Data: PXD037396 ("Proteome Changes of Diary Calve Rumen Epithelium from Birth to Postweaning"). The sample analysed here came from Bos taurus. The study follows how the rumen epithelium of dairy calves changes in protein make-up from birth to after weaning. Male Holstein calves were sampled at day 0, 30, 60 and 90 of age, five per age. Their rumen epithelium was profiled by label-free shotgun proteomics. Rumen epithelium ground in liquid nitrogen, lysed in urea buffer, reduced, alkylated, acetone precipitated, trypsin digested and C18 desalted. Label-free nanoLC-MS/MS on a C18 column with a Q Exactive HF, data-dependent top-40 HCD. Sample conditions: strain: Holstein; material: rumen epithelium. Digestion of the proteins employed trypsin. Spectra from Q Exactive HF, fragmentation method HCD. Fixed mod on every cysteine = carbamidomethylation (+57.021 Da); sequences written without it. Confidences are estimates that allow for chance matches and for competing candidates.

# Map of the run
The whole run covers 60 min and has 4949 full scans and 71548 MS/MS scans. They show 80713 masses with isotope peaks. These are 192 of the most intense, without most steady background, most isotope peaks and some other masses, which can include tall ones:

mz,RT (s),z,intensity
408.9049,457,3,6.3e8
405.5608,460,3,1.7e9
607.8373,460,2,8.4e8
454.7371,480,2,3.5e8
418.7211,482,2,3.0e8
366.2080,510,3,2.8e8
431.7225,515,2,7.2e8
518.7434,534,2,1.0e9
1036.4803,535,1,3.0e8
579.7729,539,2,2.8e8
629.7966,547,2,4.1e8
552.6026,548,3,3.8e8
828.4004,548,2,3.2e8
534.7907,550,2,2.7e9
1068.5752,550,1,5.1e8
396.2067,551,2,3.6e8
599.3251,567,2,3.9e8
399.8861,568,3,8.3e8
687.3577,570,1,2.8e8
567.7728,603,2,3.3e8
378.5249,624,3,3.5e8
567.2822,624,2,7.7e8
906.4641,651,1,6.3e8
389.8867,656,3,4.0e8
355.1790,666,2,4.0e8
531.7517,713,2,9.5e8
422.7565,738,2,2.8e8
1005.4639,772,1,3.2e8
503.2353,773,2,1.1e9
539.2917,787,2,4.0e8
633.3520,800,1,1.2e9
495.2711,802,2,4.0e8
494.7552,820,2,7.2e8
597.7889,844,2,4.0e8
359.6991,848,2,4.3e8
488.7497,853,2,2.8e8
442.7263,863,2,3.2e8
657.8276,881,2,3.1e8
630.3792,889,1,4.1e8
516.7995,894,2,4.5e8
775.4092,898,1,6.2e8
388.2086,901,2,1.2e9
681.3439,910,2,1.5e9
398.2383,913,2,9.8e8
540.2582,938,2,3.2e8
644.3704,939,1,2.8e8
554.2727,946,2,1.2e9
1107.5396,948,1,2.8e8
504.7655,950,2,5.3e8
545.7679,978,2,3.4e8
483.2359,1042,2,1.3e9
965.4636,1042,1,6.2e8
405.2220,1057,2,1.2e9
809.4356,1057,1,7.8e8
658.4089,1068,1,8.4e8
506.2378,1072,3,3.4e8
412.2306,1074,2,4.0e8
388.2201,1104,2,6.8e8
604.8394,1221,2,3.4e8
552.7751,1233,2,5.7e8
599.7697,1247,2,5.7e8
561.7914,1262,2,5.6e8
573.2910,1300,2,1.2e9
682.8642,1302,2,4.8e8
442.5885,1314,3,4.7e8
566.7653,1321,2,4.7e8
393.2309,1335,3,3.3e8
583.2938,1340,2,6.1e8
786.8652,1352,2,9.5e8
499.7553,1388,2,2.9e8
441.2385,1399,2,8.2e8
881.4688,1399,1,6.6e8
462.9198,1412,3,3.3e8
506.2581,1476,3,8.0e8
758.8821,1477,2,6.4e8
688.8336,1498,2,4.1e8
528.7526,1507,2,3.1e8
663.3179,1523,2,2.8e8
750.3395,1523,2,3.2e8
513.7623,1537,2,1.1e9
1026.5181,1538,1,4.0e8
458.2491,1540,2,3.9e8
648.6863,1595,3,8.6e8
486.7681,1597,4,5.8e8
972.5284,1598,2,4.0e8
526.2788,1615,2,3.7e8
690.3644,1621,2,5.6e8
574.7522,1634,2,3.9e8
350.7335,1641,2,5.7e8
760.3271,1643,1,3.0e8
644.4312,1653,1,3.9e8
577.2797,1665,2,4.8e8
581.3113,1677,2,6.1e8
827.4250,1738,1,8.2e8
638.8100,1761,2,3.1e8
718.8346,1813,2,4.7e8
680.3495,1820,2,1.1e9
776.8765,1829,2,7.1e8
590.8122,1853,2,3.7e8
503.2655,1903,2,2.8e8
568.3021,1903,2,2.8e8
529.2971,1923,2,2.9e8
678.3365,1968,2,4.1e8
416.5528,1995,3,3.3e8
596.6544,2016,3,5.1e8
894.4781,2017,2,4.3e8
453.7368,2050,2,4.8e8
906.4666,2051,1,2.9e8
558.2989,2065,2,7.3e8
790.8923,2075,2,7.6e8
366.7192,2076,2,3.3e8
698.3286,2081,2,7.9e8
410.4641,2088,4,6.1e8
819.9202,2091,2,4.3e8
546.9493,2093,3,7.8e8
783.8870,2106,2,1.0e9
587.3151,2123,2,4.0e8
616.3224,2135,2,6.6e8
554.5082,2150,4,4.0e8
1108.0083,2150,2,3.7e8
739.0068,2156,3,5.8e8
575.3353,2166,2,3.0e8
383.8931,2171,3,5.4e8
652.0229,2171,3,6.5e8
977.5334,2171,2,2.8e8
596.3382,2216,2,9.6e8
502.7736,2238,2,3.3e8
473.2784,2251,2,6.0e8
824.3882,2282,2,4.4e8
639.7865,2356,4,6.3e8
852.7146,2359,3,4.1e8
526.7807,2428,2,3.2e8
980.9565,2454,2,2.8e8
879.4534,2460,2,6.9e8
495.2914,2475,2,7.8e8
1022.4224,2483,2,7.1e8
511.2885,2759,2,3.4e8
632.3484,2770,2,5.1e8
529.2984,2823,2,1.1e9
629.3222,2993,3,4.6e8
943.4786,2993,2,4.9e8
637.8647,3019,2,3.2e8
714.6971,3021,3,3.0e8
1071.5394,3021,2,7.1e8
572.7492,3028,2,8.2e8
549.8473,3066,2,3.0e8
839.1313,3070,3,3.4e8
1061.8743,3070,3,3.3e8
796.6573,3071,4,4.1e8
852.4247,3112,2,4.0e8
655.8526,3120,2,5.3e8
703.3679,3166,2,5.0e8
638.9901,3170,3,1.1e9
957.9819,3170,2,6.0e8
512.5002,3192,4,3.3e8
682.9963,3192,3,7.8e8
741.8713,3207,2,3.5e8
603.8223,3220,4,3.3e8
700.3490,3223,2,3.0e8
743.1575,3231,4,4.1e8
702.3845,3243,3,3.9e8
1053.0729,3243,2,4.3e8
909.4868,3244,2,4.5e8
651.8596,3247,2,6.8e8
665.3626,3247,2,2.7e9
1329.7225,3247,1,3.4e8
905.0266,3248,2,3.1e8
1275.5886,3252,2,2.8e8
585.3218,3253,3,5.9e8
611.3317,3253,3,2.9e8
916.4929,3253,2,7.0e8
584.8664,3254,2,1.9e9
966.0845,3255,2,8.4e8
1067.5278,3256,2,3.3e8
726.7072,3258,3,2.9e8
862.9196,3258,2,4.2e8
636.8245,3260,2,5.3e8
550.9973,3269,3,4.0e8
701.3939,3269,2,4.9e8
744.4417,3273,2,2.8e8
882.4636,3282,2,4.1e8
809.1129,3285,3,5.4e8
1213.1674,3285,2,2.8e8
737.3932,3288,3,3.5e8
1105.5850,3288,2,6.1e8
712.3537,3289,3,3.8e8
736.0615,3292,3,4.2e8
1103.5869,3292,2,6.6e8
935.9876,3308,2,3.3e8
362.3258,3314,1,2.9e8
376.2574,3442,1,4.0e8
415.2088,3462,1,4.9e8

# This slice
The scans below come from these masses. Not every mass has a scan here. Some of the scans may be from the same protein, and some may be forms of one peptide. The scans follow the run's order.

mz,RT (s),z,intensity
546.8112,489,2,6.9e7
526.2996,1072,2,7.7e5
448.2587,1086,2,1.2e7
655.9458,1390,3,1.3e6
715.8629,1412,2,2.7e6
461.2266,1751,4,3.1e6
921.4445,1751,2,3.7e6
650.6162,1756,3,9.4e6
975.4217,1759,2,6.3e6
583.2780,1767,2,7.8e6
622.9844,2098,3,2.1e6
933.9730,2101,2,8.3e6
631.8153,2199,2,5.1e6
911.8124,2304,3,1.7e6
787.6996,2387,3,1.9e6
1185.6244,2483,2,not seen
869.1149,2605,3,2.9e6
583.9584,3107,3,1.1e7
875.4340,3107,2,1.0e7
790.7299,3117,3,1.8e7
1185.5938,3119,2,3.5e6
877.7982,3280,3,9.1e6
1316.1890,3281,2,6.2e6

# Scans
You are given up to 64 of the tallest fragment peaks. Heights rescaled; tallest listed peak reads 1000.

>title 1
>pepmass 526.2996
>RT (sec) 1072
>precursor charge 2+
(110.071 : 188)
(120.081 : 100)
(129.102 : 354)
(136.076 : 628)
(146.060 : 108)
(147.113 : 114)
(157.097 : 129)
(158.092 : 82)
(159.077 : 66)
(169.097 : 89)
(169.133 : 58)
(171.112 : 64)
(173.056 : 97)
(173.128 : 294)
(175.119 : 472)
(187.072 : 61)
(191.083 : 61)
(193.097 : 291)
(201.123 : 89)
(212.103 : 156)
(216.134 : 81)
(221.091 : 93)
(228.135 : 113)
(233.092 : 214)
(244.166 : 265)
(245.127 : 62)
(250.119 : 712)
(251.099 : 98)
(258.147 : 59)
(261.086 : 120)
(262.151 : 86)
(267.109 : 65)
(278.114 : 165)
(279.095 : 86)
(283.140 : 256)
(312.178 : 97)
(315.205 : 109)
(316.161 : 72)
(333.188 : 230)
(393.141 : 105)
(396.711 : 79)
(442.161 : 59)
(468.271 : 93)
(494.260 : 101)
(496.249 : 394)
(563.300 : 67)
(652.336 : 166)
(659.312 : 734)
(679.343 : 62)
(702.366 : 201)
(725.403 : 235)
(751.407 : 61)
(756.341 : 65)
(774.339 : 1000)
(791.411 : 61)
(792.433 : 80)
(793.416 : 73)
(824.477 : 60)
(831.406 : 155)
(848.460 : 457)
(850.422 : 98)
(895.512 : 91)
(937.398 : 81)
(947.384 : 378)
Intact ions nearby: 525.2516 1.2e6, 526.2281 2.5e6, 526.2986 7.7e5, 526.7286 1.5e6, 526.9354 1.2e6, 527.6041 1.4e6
Explained peaks: immonium H at 110.07, a2 at 129.10, b2 at 157.10, y1-NH3 at 158.09, y1 at 175.12, b3 at 228.14, y2 at 312.18, y6 at 725.40, y7 at 824.48, y8 at 895.51
ID: GVAVSNVIHR, strong, 90%
From: Serpin B5 (SERPINB5, A0A3Q1NF64)
Likely also present: NYDYYASR, charge 2, m/z 526.23; its peaks: y2 at 262.15, b2 at 278.11, y3 at 333.19, b3 at 393.14, y4 at 496.25, y5 at 659.31, y6 at 774.34

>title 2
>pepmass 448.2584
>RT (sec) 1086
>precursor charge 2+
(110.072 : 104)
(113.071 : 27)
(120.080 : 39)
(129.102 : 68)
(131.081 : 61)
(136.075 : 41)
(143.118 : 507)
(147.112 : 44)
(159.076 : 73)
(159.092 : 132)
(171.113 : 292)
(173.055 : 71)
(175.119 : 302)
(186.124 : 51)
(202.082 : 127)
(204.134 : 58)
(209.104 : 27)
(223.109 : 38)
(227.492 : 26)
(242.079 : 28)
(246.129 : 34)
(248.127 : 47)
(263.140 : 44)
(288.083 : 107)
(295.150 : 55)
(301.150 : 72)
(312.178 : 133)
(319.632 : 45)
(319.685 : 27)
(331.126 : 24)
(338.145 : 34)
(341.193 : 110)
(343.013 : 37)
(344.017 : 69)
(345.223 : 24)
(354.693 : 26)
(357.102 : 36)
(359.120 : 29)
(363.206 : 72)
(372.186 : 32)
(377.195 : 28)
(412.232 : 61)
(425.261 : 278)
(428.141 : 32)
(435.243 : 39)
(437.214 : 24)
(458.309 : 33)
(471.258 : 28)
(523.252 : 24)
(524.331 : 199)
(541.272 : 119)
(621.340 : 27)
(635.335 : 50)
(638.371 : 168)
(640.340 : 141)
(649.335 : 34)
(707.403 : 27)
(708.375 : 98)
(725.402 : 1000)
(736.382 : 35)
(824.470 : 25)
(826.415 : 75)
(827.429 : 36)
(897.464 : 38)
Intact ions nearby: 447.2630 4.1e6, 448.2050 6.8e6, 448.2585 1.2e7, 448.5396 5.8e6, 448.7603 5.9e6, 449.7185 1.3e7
Relative to scan 1, this peptide measures about 156.08 Da lighter. Shared peaks include scan 1's y1, y2, y6 and y7.
Explained peaks: immonium H at 110.07, a2 at 143.12, b2 at 171.11, y1 at 175.12, SN internal at 202.08, y2-NH3 at 295.15, VSN internal at 301.15, y2 at 312.18, y5++ at 319.69, y6-NH3++ at 354.69, y6++ at 363.21, b4 at 372.19, y3 at 425.26, b5 at 471.26, y4 at 524.33, y5-NH3 at 621.34, y5 at 638.37, y6-H2O at 707.40, y6-NH3 at 708.38, y6 at 725.40, y7 at 824.47
ID: AVSNVIHR, very strong, 99%
From: Serpin B5 (SERPINB5, A0A3Q1NF64)

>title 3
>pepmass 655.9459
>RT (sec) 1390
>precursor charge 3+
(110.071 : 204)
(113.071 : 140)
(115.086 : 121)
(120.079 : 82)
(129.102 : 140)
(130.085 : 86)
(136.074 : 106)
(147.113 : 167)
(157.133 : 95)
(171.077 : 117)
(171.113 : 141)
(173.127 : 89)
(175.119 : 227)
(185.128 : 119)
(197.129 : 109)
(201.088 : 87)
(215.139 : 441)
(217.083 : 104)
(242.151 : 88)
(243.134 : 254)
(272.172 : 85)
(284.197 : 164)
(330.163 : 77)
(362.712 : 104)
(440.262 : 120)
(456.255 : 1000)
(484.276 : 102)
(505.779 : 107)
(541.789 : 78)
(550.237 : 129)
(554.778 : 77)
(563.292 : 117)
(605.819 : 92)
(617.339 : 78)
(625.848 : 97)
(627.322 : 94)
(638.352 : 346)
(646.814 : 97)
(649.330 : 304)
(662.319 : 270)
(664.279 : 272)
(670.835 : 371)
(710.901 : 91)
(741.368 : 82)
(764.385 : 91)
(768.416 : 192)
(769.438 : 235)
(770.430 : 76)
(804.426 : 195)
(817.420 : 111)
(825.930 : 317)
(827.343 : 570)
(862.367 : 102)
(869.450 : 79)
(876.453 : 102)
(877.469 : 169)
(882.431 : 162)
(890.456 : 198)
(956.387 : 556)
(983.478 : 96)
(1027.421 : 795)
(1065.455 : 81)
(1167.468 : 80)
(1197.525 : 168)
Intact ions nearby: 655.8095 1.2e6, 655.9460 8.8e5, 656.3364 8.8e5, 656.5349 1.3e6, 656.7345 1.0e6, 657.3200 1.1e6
Explained peaks: immonium H at 110.07, immonium Y at 136.07, y1 at 175.12, a2 at 215.14, b2 at 243.13, y2 at 272.17, y4 at 456.26
ID: LETDLYCTHM(ox)DDPSPR, strong, 90%
From: Carbonic anhydrase (CA12, F1MPL2)
Likely also present: LGIAEYNSQCR, charge 2, m/z 655.81; its peaks: b2 at 171.11, b3 at 284.20, b5 at 484.28, y4 at 550.24, y5 at 664.28, y6 at 827.34, y7 at 956.39, y8 at 1027.42, y10 at 1197.53

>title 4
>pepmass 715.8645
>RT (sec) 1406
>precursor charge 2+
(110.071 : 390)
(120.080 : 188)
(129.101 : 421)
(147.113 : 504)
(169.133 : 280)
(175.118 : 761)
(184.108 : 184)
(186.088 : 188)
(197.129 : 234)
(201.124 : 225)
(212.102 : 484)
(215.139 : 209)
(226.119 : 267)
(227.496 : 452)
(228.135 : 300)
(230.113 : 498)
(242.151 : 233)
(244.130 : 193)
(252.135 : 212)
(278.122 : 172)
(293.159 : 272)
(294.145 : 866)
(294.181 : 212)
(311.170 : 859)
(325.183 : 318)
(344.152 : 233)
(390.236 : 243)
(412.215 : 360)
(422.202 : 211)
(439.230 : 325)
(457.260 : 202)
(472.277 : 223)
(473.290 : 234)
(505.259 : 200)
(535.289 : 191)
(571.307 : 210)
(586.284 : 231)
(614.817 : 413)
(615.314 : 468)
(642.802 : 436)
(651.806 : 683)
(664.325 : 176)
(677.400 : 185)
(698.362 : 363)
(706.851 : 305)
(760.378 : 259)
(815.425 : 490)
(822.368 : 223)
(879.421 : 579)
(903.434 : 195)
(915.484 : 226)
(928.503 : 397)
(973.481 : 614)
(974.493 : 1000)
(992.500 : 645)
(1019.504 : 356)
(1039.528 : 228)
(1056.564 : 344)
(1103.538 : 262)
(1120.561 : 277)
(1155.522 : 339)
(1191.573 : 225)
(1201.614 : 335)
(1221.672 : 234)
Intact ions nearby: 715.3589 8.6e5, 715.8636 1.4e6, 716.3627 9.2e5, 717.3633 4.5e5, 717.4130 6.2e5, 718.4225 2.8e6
Explained peaks: y1-H2O at 129.10, y1 at 147.11, a2 at 184.11, b2 at 212.10, b3-H2O at 293.16, y2 at 294.15, b3 at 311.17, PVQ internal at 325.18, b4-NH3 at 422.20, b4 at 439.23, y4 at 535.29, y5 at 664.33, precursor-H2O++ at 706.85, y7-CH4SO at 815.43, y7 at 879.42, y8-CH4SO at 928.50, y8-H2O at 974.49, y8 at 992.50, y9-CH4SO at 1056.56, y9-NH3 at 1103.54, y9 at 1120.56, y10-H2O at 1201.61
ID: NPVQISQEQLM(ox)K, very strong, 99%
From: Carbonic anhydrase (CA12, F1MPL2)

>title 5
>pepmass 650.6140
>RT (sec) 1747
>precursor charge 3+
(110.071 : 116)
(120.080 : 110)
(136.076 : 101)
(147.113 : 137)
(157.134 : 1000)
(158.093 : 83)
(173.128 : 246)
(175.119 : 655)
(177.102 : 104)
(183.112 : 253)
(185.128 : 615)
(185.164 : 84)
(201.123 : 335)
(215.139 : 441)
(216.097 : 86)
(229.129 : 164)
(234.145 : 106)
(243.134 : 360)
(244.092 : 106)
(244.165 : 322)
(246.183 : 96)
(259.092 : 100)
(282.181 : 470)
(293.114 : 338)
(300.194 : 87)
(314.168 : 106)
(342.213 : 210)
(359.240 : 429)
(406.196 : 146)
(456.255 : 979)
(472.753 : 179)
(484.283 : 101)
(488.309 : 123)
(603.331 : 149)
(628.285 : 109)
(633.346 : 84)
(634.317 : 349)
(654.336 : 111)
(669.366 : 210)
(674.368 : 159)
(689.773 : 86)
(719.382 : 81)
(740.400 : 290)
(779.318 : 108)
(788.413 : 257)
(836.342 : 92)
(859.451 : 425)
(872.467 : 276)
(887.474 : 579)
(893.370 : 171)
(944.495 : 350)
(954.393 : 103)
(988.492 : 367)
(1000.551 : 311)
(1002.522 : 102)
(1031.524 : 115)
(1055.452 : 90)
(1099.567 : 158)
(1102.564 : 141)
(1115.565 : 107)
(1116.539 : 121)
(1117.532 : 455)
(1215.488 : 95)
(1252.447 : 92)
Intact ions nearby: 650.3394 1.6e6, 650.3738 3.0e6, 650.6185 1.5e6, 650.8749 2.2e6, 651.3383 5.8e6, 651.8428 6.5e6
Relative to scan 3, this peptide measures about 16.00 Da lighter. Recurring here: that scan's b2, y1 and y4.
Explained peaks: immonium H at 110.07, immonium Y at 136.08, y1-NH3 at 158.09, y1 at 175.12, a2 at 215.14, b2 at 243.13, y4 at 456.26, y11++ at 689.77, y8 at 954.39, y9 at 1055.45, y10 at 1215.49
ID: LETDLYCTHMDDPSPR, strong, 90%
From: Carbonic anhydrase (CA12, F1MPL2)

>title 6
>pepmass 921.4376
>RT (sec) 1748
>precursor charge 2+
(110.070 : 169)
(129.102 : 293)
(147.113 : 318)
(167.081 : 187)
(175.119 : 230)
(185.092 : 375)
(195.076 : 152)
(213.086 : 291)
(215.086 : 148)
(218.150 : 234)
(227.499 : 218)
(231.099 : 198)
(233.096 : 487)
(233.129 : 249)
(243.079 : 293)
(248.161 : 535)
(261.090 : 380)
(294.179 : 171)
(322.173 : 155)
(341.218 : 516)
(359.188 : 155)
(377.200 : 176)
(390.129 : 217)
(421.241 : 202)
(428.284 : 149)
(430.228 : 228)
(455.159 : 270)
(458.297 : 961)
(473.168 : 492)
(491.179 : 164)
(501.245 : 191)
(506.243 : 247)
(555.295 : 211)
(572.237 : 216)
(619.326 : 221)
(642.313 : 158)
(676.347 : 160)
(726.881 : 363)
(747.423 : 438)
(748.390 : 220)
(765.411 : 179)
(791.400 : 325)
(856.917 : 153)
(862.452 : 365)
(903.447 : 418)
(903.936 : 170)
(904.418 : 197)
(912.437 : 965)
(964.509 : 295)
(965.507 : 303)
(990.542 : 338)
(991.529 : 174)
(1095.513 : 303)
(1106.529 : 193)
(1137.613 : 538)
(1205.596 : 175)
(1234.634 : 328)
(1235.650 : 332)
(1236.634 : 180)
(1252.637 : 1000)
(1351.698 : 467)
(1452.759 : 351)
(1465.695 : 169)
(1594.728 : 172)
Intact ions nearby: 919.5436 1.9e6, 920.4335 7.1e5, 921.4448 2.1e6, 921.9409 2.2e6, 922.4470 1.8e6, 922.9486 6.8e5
Explained peaks: y1-H2O at 129.10, y1 at 147.11, ET-H2O internal at 213.09, ET internal at 231.10, a2 at 233.10, b2-H2O at 243.08, y2 at 248.16, b2 at 261.09, y3-H2O at 359.19, y3 at 377.20, b3 at 390.13, b4-H2O at 473.17, b4 at 491.18, y4 at 506.24, b5-H2O at 572.24, y5 at 619.33, y11++ at 676.35, y12++ at 726.88, y6 at 747.42, y13++ at 791.40, y14++ at 856.92, y7 at 862.45, precursor-H2O++ at 912.44, y8 at 990.54, y9 at 1137.61, y10-H2O at 1234.63, y10 at 1252.64, y11 at 1351.70, y12 at 1452.76, b12 at 1465.70, b13 at 1594.73
ID: EMETVDFKDKLEETK, strong, 90%
From: Serpin B5 (SERPINB5, A0A3Q1NF64)

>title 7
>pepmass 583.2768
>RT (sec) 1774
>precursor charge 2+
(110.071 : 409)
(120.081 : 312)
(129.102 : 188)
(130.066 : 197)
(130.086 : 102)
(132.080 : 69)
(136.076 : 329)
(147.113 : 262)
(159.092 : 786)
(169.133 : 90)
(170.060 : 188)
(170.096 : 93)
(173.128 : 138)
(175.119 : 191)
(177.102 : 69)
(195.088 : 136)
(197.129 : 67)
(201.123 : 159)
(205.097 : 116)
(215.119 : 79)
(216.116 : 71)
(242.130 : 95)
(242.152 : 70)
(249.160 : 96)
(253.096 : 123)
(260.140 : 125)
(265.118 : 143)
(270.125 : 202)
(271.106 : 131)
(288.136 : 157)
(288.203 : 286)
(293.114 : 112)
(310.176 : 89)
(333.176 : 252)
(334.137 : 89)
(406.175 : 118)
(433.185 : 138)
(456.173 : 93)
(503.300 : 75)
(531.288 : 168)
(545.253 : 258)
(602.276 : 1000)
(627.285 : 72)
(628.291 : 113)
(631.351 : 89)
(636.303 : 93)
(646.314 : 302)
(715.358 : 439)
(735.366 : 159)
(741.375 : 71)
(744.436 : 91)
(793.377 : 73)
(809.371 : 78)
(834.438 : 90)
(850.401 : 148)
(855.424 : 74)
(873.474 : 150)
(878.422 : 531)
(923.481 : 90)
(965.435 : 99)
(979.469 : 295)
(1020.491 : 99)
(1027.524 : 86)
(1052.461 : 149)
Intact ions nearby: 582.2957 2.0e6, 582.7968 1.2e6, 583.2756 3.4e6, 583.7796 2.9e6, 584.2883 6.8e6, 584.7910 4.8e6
Explained peaks: y1-H2O at 129.10, y1-NH3 at 130.09, immonium Y at 136.08, y1 at 147.11, immonium W at 159.09, a2 at 260.14, TY internal at 265.12, b2-H2O at 270.13, b2 at 288.14, y3 at 333.18, b3-H2O at 433.19, y5 at 545.25, y6 at 602.28, y7 at 715.36, y8 at 878.42, y9 at 979.47
ID: WTYIGPDGEK, very strong, 99%
From: Carbonic anhydrase (CA12, F1MPL2)

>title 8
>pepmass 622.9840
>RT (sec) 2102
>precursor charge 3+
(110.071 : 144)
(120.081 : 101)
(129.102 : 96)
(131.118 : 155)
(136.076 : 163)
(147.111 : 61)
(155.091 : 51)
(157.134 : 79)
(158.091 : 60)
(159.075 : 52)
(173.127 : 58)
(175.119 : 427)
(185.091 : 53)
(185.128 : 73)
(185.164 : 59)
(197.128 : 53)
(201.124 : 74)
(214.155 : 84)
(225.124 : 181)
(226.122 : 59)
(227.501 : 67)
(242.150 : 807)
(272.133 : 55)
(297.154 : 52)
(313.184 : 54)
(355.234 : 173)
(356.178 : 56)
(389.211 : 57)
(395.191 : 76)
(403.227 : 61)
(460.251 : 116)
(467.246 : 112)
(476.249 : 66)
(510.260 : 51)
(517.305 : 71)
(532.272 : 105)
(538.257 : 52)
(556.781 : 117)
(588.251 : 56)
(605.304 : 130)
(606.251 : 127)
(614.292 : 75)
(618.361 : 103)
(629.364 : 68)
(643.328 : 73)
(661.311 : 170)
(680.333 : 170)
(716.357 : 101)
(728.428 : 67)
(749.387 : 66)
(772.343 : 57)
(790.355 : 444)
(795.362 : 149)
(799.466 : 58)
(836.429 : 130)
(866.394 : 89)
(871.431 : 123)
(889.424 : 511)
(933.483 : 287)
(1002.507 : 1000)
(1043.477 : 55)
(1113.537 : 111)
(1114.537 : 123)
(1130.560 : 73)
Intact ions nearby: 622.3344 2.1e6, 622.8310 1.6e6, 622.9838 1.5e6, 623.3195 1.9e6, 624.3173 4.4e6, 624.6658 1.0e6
Explained peaks: immonium Y at 136.08, a2 at 157.13, y1-NH3 at 158.09, y1 at 175.12, b2 at 185.13, b3 at 313.18, y9++ at 467.25, y5 at 517.31, y6 at 618.36, y7 at 749.39, y8 at 836.43, y9 at 933.48
ID: ALQAAYGTSAPSMTSAALR, strong, 90%
From: Aldo-keto reductase family 7 member A2 (AKR7A2, A0AAA9S338)
Likely also present: IQLVEEELDR, charge 2, m/z 622.33; its peaks: b2 at 242.15, b3 at 355.23, y3 at 403.23, y4 at 532.27, y5 at 661.31, y6 at 790.36, y7 at 889.42, y8 at 1002.51, y9 at 1130.56

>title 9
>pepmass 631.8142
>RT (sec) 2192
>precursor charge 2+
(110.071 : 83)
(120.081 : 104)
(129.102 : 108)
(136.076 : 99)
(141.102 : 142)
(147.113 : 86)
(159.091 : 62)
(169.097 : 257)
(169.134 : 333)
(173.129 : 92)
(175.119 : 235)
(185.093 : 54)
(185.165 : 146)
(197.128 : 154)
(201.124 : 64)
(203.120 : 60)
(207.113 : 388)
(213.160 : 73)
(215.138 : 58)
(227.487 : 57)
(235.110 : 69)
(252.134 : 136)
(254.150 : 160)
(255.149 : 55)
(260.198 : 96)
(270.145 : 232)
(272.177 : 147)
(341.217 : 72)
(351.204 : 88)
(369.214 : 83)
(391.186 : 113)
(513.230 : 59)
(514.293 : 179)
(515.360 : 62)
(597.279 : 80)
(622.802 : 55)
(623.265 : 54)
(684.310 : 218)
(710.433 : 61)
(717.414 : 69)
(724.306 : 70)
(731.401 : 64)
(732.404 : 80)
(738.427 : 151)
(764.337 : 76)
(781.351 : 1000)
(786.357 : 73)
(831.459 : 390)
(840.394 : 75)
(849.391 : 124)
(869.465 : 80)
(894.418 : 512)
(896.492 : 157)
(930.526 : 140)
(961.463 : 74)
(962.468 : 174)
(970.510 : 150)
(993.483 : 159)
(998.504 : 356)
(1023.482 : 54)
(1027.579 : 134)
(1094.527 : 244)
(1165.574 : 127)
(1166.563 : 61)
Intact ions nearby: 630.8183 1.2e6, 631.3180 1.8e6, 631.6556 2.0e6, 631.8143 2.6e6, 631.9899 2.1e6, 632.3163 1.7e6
Explained peaks: a2 at 141.10, b2 at 169.10, y1 at 175.12, b3-H2O at 252.13, b3 at 270.15, a4 at 341.22, b4-H2O at 351.20, b4 at 369.21, precursor-H2O++ at 622.80, y5 at 623.27, y6 at 724.31, y8 at 894.42, y9 at 993.48, y10 at 1094.53, y11 at 1165.57
ID: PATVLGTMEMGR, very strong, 99%
From: Aldo-keto reductase family 7 member A2 (AKR7A2, A0AAA9S338)

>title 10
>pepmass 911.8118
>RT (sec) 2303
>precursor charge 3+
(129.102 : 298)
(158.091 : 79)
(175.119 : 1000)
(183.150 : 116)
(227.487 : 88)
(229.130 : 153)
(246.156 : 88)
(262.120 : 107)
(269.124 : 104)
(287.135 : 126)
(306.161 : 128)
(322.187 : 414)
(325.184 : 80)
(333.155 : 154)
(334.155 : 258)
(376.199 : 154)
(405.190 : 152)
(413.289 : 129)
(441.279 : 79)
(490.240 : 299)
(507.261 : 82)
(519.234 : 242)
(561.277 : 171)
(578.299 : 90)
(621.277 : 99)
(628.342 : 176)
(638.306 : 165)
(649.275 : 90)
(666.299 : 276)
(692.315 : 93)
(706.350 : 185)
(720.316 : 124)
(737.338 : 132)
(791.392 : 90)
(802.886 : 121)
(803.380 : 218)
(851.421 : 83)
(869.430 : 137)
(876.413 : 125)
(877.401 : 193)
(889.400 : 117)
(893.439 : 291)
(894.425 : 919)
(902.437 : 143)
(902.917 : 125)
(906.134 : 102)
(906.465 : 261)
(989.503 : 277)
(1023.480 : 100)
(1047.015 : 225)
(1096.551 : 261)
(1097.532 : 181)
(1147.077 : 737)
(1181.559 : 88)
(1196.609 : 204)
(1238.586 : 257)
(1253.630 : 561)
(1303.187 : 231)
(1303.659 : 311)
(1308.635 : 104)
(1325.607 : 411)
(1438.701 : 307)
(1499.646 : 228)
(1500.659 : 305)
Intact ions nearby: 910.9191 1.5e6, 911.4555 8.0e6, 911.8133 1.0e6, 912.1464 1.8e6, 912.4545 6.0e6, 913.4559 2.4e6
Explained peaks: y1-NH3 at 158.09, y1 at 175.12, y2-NH3 at 287.14, b3-NH3 at 325.18, a4 at 413.29, b4 at 441.28, y6 at 706.35, precursor-NH3+++ at 906.13, y8 at 906.47, y18++ at 989.50, y19++ at 1047.02, y20++ at 1096.55, y21++ at 1147.08, y22++ at 1196.61, y23++ at 1253.63
ID: KVNVTVDYIRPASPATDTVPAFSER, strong, 90%
From: Staphylococcal nuclease domain-containing protein 1 (SND1, Q863B3)

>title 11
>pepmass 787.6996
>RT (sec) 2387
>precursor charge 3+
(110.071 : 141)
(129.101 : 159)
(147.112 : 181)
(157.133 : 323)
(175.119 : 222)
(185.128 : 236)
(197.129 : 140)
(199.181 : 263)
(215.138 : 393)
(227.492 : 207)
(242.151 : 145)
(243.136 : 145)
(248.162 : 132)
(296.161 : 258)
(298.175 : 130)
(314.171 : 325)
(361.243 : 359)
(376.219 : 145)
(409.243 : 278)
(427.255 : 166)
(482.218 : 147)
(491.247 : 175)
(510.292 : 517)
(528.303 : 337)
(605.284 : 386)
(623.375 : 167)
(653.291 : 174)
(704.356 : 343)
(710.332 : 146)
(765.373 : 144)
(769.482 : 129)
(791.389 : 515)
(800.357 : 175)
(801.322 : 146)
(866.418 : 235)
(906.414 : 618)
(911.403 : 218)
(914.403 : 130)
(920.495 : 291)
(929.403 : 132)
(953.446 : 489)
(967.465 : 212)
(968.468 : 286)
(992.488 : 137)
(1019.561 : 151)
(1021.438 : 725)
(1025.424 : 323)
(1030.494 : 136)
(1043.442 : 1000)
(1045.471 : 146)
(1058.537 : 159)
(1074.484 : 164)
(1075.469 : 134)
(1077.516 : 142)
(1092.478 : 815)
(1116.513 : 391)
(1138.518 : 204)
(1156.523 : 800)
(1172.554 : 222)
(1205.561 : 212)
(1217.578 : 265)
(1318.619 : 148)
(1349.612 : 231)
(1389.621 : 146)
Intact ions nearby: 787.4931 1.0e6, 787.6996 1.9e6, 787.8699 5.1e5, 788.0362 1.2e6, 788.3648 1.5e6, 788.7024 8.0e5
Explained peaks: immonium H at 110.07, y1-H2O at 129.10, y1 at 147.11, LA-CO internal at 157.13, LA internal at 185.13, a2 at 215.14, b2 at 243.14, y2 at 248.16, y3 at 376.22, y4 at 491.25, y5 at 605.28, b6 at 653.29, y6 at 704.36, y7 at 791.39, b7 at 800.36, y8 at 906.41, b8 at 929.40, y9 at 1021.44, b9-H2O at 1025.42, b9 at 1043.44, y10-H2O at 1074.48, y10-NH3 at 1075.47, y10 at 1092.48, y20++ at 1116.51, b10-H2O at 1138.52, b10 at 1156.52, y11 at 1205.56
ID: ELTDGHFENILADN(deam)SVNDQTK, very strong, 99%
From: Serpin B5 (SERPINB5, A0A3Q1NF64)

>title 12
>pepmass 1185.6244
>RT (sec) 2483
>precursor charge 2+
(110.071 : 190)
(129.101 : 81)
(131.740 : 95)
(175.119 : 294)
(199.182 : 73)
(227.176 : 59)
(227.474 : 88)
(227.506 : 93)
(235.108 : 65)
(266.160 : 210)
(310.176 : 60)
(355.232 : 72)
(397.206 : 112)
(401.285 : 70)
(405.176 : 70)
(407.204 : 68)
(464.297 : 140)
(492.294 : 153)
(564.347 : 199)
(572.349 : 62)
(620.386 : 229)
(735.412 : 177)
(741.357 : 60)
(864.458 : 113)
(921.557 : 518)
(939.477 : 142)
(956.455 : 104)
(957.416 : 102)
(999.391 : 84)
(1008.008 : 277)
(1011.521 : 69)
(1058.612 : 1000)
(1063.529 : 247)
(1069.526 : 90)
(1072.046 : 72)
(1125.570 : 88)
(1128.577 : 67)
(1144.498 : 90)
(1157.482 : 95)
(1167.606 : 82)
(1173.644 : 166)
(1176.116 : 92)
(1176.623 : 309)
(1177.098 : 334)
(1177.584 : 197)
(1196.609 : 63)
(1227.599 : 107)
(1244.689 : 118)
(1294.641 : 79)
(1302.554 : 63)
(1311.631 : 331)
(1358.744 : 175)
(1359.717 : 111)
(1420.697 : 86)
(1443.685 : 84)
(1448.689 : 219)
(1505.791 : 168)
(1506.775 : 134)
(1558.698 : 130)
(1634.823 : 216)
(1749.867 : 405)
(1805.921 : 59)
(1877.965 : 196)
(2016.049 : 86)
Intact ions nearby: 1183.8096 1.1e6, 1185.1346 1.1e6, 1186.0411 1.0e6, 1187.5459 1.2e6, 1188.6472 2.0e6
Explained peaks: immonium H at 110.07, y1 at 175.12, a2 at 199.18, b2 at 227.18, HK internal at 266.16, b3 at 355.23, y3 at 401.29, a4 at 464.30, b4 at 492.29, y4 at 564.35, b5 at 620.39, b6 at 735.41, b7 at 864.46, y7 at 921.56, y15++ at 939.48, y16++ at 1008.01, b8 at 1011.52, y8 at 1058.61, y17-NH3++ at 1063.53, y17++ at 1072.05, b9 at 1125.57, y18++ at 1128.58, y9 at 1173.64, precursor-H2O++ at 1176.12, precursor-NH3++ at 1176.62, b10 at 1196.61, y10 at 1244.69, b11 at 1311.63, y11 at 1358.74, a12 at 1420.70, b12 at 1448.69, y12 at 1505.79, y13 at 1634.82, y14 at 1749.87, b15 at 1805.92, y15 at 1877.97
ID: ILQHKDEFNADHPFIYIIR with an M+1 precursor, very strong, 99%
From: Serpin B5 (SERPINB5, A0A3Q1NF64)

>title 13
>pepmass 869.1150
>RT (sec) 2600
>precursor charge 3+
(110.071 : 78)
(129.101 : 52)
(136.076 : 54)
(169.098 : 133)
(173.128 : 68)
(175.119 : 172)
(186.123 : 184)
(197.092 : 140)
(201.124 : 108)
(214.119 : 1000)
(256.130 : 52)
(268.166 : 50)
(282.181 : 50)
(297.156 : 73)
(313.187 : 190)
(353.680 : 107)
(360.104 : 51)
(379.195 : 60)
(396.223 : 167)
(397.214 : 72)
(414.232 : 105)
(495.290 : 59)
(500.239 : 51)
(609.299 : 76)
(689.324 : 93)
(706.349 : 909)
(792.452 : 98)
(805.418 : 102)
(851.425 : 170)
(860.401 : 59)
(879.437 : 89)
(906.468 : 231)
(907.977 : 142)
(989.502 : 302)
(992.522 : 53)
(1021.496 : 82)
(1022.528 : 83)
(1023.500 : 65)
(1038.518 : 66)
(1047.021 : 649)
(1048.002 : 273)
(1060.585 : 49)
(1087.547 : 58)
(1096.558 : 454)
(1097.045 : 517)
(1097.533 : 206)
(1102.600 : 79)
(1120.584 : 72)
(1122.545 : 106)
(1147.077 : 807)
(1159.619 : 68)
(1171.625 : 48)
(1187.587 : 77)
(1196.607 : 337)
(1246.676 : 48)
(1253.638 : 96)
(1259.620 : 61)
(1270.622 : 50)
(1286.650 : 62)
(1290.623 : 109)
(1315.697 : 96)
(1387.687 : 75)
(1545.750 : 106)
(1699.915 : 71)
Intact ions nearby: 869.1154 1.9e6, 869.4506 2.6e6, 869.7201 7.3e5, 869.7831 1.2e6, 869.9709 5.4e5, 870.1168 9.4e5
Against scan 10, this peptide measures about 128.09 Da lighter. Shared peaks include that scan's y6, y8, y18++, y19++, y20++, y21++, y22++ and y23++. Moved by the same mass: scan 10's b4 to 313.19 (b3 here).
Explained peaks: immonium Y at 136.08, PA internal at 169.10, VT-CO internal at 173.13, y1 at 175.12, a2 at 186.12, b2-NH3 at 197.09, VT internal at 201.12, b2 at 214.12, PAS internal at 256.13, VPA internal at 268.17, b3 at 313.19, y6++ at 353.68, b4-H2O at 396.22, b4-NH3 at 397.21, b4 at 414.23, b5-H2O at 495.29, y5 at 609.30, y13++ at 689.32, y6 at 706.35, y7 at 805.42, y16++ at 851.43, y8 at 906.47, y17++ at 907.98, y18++ at 989.50, y9 at 1021.50, y19-NH3++ at 1038.52, y19++ at 1047.02, b9 at 1060.59, y20-H2O++ at 1087.55, y20++ at 1096.56, y10 at 1122.55, y21++ at 1147.08, y22-H2O++ at 1187.59, y22++ at 1196.61, y23++ at 1253.64, y12 at 1290.62, b12 at 1315.70, y15 at 1545.75
ID: VNVTVDYIRPASPATDTVPAFSER, very strong, 99%
From: Staphylococcal nuclease domain-containing protein 1 (SND1, Q863B3)

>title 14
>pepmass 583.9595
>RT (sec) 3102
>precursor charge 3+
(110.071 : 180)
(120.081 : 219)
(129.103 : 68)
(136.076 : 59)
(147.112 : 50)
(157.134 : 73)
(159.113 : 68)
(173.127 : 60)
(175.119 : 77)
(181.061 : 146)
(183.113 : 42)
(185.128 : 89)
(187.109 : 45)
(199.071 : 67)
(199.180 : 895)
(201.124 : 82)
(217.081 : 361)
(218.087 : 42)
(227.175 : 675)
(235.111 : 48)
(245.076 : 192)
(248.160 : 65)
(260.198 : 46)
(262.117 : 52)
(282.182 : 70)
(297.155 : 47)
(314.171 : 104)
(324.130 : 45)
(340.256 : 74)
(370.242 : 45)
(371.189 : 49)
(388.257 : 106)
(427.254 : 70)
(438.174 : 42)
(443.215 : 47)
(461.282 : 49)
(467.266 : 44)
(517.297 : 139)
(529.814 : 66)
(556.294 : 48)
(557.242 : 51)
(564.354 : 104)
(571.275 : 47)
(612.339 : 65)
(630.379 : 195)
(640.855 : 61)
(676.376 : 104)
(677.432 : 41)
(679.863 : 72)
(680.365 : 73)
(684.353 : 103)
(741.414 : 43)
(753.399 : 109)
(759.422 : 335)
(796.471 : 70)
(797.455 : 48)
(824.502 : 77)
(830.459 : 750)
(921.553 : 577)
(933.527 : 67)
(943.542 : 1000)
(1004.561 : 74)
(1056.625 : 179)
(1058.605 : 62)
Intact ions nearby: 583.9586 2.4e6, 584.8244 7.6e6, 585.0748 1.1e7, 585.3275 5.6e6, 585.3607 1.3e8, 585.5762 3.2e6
Explained peaks: immonium H at 110.07, immonium F at 120.08, immonium Y at 136.08, y1 at 175.12, a2 at 217.08, b2 at 245.08, ADH internal at 324.13, NADH internal at 438.17, y7++ at 461.28, y8++ at 529.81, y4 at 564.35, y5 at 677.43, y11++ at 679.86, y11++ iso1 at 680.37, y12++ at 753.40, y6 at 824.50, y7 at 921.55, y8 at 1058.61
ID: DEFNADHPFIYIIR, very strong, 99%
From: Serpin B5 (SERPINB5, A0A3Q1NF64)

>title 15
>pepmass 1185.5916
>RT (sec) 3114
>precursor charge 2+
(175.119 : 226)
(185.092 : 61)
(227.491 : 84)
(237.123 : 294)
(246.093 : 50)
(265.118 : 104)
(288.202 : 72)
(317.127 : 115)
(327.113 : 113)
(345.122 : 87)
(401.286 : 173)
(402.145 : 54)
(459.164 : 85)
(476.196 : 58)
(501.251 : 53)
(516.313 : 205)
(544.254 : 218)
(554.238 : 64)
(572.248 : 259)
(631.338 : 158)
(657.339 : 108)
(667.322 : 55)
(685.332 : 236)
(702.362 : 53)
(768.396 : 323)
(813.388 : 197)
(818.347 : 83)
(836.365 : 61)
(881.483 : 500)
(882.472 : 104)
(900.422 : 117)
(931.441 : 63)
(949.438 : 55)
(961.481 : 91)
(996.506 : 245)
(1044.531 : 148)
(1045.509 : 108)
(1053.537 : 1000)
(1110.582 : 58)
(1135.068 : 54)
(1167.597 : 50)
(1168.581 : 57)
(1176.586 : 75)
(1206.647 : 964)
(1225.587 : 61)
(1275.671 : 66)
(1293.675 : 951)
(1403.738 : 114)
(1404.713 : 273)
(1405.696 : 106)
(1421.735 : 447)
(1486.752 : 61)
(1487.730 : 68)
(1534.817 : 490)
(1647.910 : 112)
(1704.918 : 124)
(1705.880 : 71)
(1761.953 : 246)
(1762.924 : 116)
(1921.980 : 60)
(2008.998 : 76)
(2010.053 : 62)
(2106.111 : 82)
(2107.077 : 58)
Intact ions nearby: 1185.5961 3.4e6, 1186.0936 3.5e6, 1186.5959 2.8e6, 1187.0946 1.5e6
Explained peaks: y1 at 175.12, PS internal at 185.09, a2 at 237.12, b2 at 265.12, y2 at 288.20, PSC-H2O internal at 327.11, PSC internal at 345.12, y3 at 401.29, PSCG internal at 402.15, PSCGG internal at 459.16, y4 at 516.31, PSCGGL internal at 572.25, y5 at 631.34, y12-H2O++ at 702.36, y6 at 768.40, b8-H2O at 818.35, b8 at 836.37, y7 at 881.48, b9-H2O at 931.44, b9 at 949.44, y17++ at 961.48, y8 at 996.51, y19-H2O++ at 1044.53, y19++ at 1053.54, y20++ at 1135.07, precursor-H2O++ at 1176.59, y10 at 1206.65, y11-H2O at 1275.67, y11 at 1293.68, y12-H2O at 1403.74, y12-NH3 at 1404.71, y12 at 1421.74, y13 at 1534.82, y14 at 1647.91, y15 at 1704.92, y16 at 1761.95, y17 at 1921.98, y18 at 2009.00
ID: TYPSCGGLLQSPIDLHDDILR, very strong, 99%
From: Carbonic anhydrase (CA12, F1MPL2)

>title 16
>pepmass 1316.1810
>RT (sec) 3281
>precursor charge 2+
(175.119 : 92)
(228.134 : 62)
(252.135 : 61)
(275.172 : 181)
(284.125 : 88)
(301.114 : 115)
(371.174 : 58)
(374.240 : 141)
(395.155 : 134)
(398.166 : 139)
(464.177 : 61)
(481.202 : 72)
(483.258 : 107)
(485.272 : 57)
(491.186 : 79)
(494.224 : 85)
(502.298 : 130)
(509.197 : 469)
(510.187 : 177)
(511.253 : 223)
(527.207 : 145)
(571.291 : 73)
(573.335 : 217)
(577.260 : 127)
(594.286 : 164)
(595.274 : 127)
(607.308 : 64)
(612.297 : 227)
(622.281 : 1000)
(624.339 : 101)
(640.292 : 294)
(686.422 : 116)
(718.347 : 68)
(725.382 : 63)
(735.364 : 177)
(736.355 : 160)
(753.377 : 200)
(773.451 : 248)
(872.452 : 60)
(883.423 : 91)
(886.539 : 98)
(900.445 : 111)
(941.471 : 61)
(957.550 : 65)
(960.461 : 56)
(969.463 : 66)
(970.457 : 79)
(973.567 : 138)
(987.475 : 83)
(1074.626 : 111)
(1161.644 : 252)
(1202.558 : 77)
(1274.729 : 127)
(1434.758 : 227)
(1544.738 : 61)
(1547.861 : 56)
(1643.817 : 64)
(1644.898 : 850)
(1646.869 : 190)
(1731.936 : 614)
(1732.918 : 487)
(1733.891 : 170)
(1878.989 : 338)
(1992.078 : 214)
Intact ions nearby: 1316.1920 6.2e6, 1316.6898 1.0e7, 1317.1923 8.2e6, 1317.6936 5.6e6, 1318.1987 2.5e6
Explained peaks: NI internal at 228.13, y3 at 275.17, PAD internal at 284.13, ADN internal at 301.11, PIC internal at 371.17, y4 at 374.24, b4-H2O at 395.16, PADN internal at 398.17, y5-NH3 at 485.27, y5 at 502.30, b5-H2O at 509.20, b5-NH3 at 510.19, PADNI internal at 511.25, b5 at 527.21, PICLS internal at 571.29, y6 at 573.34, a6 at 612.30, b6-H2O at 622.28, b6 at 640.29, y7 at 686.42, a7 at 725.38, b7-H2O at 735.36, b7-NH3 at 736.36, b7 at 753.38, y8 at 773.45, a8 at 872.45, b8-NH3 at 883.42, y9 at 886.54, b8 at 900.45, b9-H2O at 969.46, b9-NH3 at 970.46, y10 at 973.57, b9 at 987.48, y11 at 1074.63, y12 at 1161.64, y13 at 1274.73, y14 at 1434.76, y15 at 1547.86, y16 at 1644.90, y17 at 1731.94, y18 at 1878.99, y19 at 1992.08
ID: EPADNILFSPICLSTSLSLAQVGAK, very strong, 99%
From: Serpin B5 (SERPINB5, A0A3Q1NF64)

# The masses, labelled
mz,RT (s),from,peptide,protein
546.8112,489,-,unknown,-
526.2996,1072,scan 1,GVAVSNVIHR,SERPINB5
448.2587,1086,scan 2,AVSNVIHR,SERPINB5
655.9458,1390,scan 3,LETDLYCTHM(ox)DDPSPR,CA12
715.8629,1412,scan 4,NPVQISQEQLM(ox)K,CA12
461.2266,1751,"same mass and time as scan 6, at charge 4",EMETVDFKDKLEETK,SERPINB5
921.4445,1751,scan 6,EMETVDFKDKLEETK,SERPINB5
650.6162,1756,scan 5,LETDLYCTHMDDPSPR,CA12
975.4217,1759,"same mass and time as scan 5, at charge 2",LETDLYCTHMDDPSPR,CA12
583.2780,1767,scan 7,WTYIGPDGEK,CA12
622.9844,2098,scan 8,ALQAAYGTSAPSMTSAALR,AKR7A2
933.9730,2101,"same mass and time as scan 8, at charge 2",ALQAAYGTSAPSMTSAALR,AKR7A2
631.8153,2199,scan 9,PATVLGTMEMGR,AKR7A2
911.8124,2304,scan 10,KVNVTVDYIRPASPATDTVPAFSER,SND1
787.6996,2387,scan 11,ELTDGHFENILADN(deam)SVNDQTK,SERPINB5
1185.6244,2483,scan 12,ILQHKDEFNADHPFIYIIR with an M+1 precursor,SERPINB5
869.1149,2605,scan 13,VNVTVDYIRPASPATDTVPAFSER,SND1
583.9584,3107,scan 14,DEFNADHPFIYIIR,SERPINB5
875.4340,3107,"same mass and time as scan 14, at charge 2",DEFNADHPFIYIIR,SERPINB5
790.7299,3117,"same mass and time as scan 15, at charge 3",TYPSCGGLLQSPIDLHDDILR,CA12
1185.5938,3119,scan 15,TYPSCGGLLQSPIDLHDDILR,CA12
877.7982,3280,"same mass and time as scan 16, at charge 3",EPADNILFSPICLSTSLSLAQVGAK,SERPINB5
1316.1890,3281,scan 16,EPADNILFSPICLSTSLSLAQVGAK,SERPINB5

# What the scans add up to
- Scans 1, 2, 6, 11, 12, 14 and 16: 7 peptides of Serpin B5 (SERPINB5, A0A3Q1NF64). These scans cover residues 67-91, 159-173, 182-202, 356-365 and 385-403 of its 419 residues.
- Scans 3, 4, 5, 7 and 15: 4 peptides of Carbonic anhydrase (CA12, F1MPL2). These scans cover residues 32-41, 46-66 and 241-268 of its 355 residues.
- Scans 8 and 9: 2 peptides of Aldo-keto reductase family 7 member A2 (AKR7A2, A0AAA9S338). These scans cover residues 157-168 and 398-416 of its 478 residues.
- Scans 10 and 13: 2 peptides of Staphylococcal nuclease domain-containing protein 1 (SND1, Q863B3). These scans cover residues 414-438 of its 910 residues.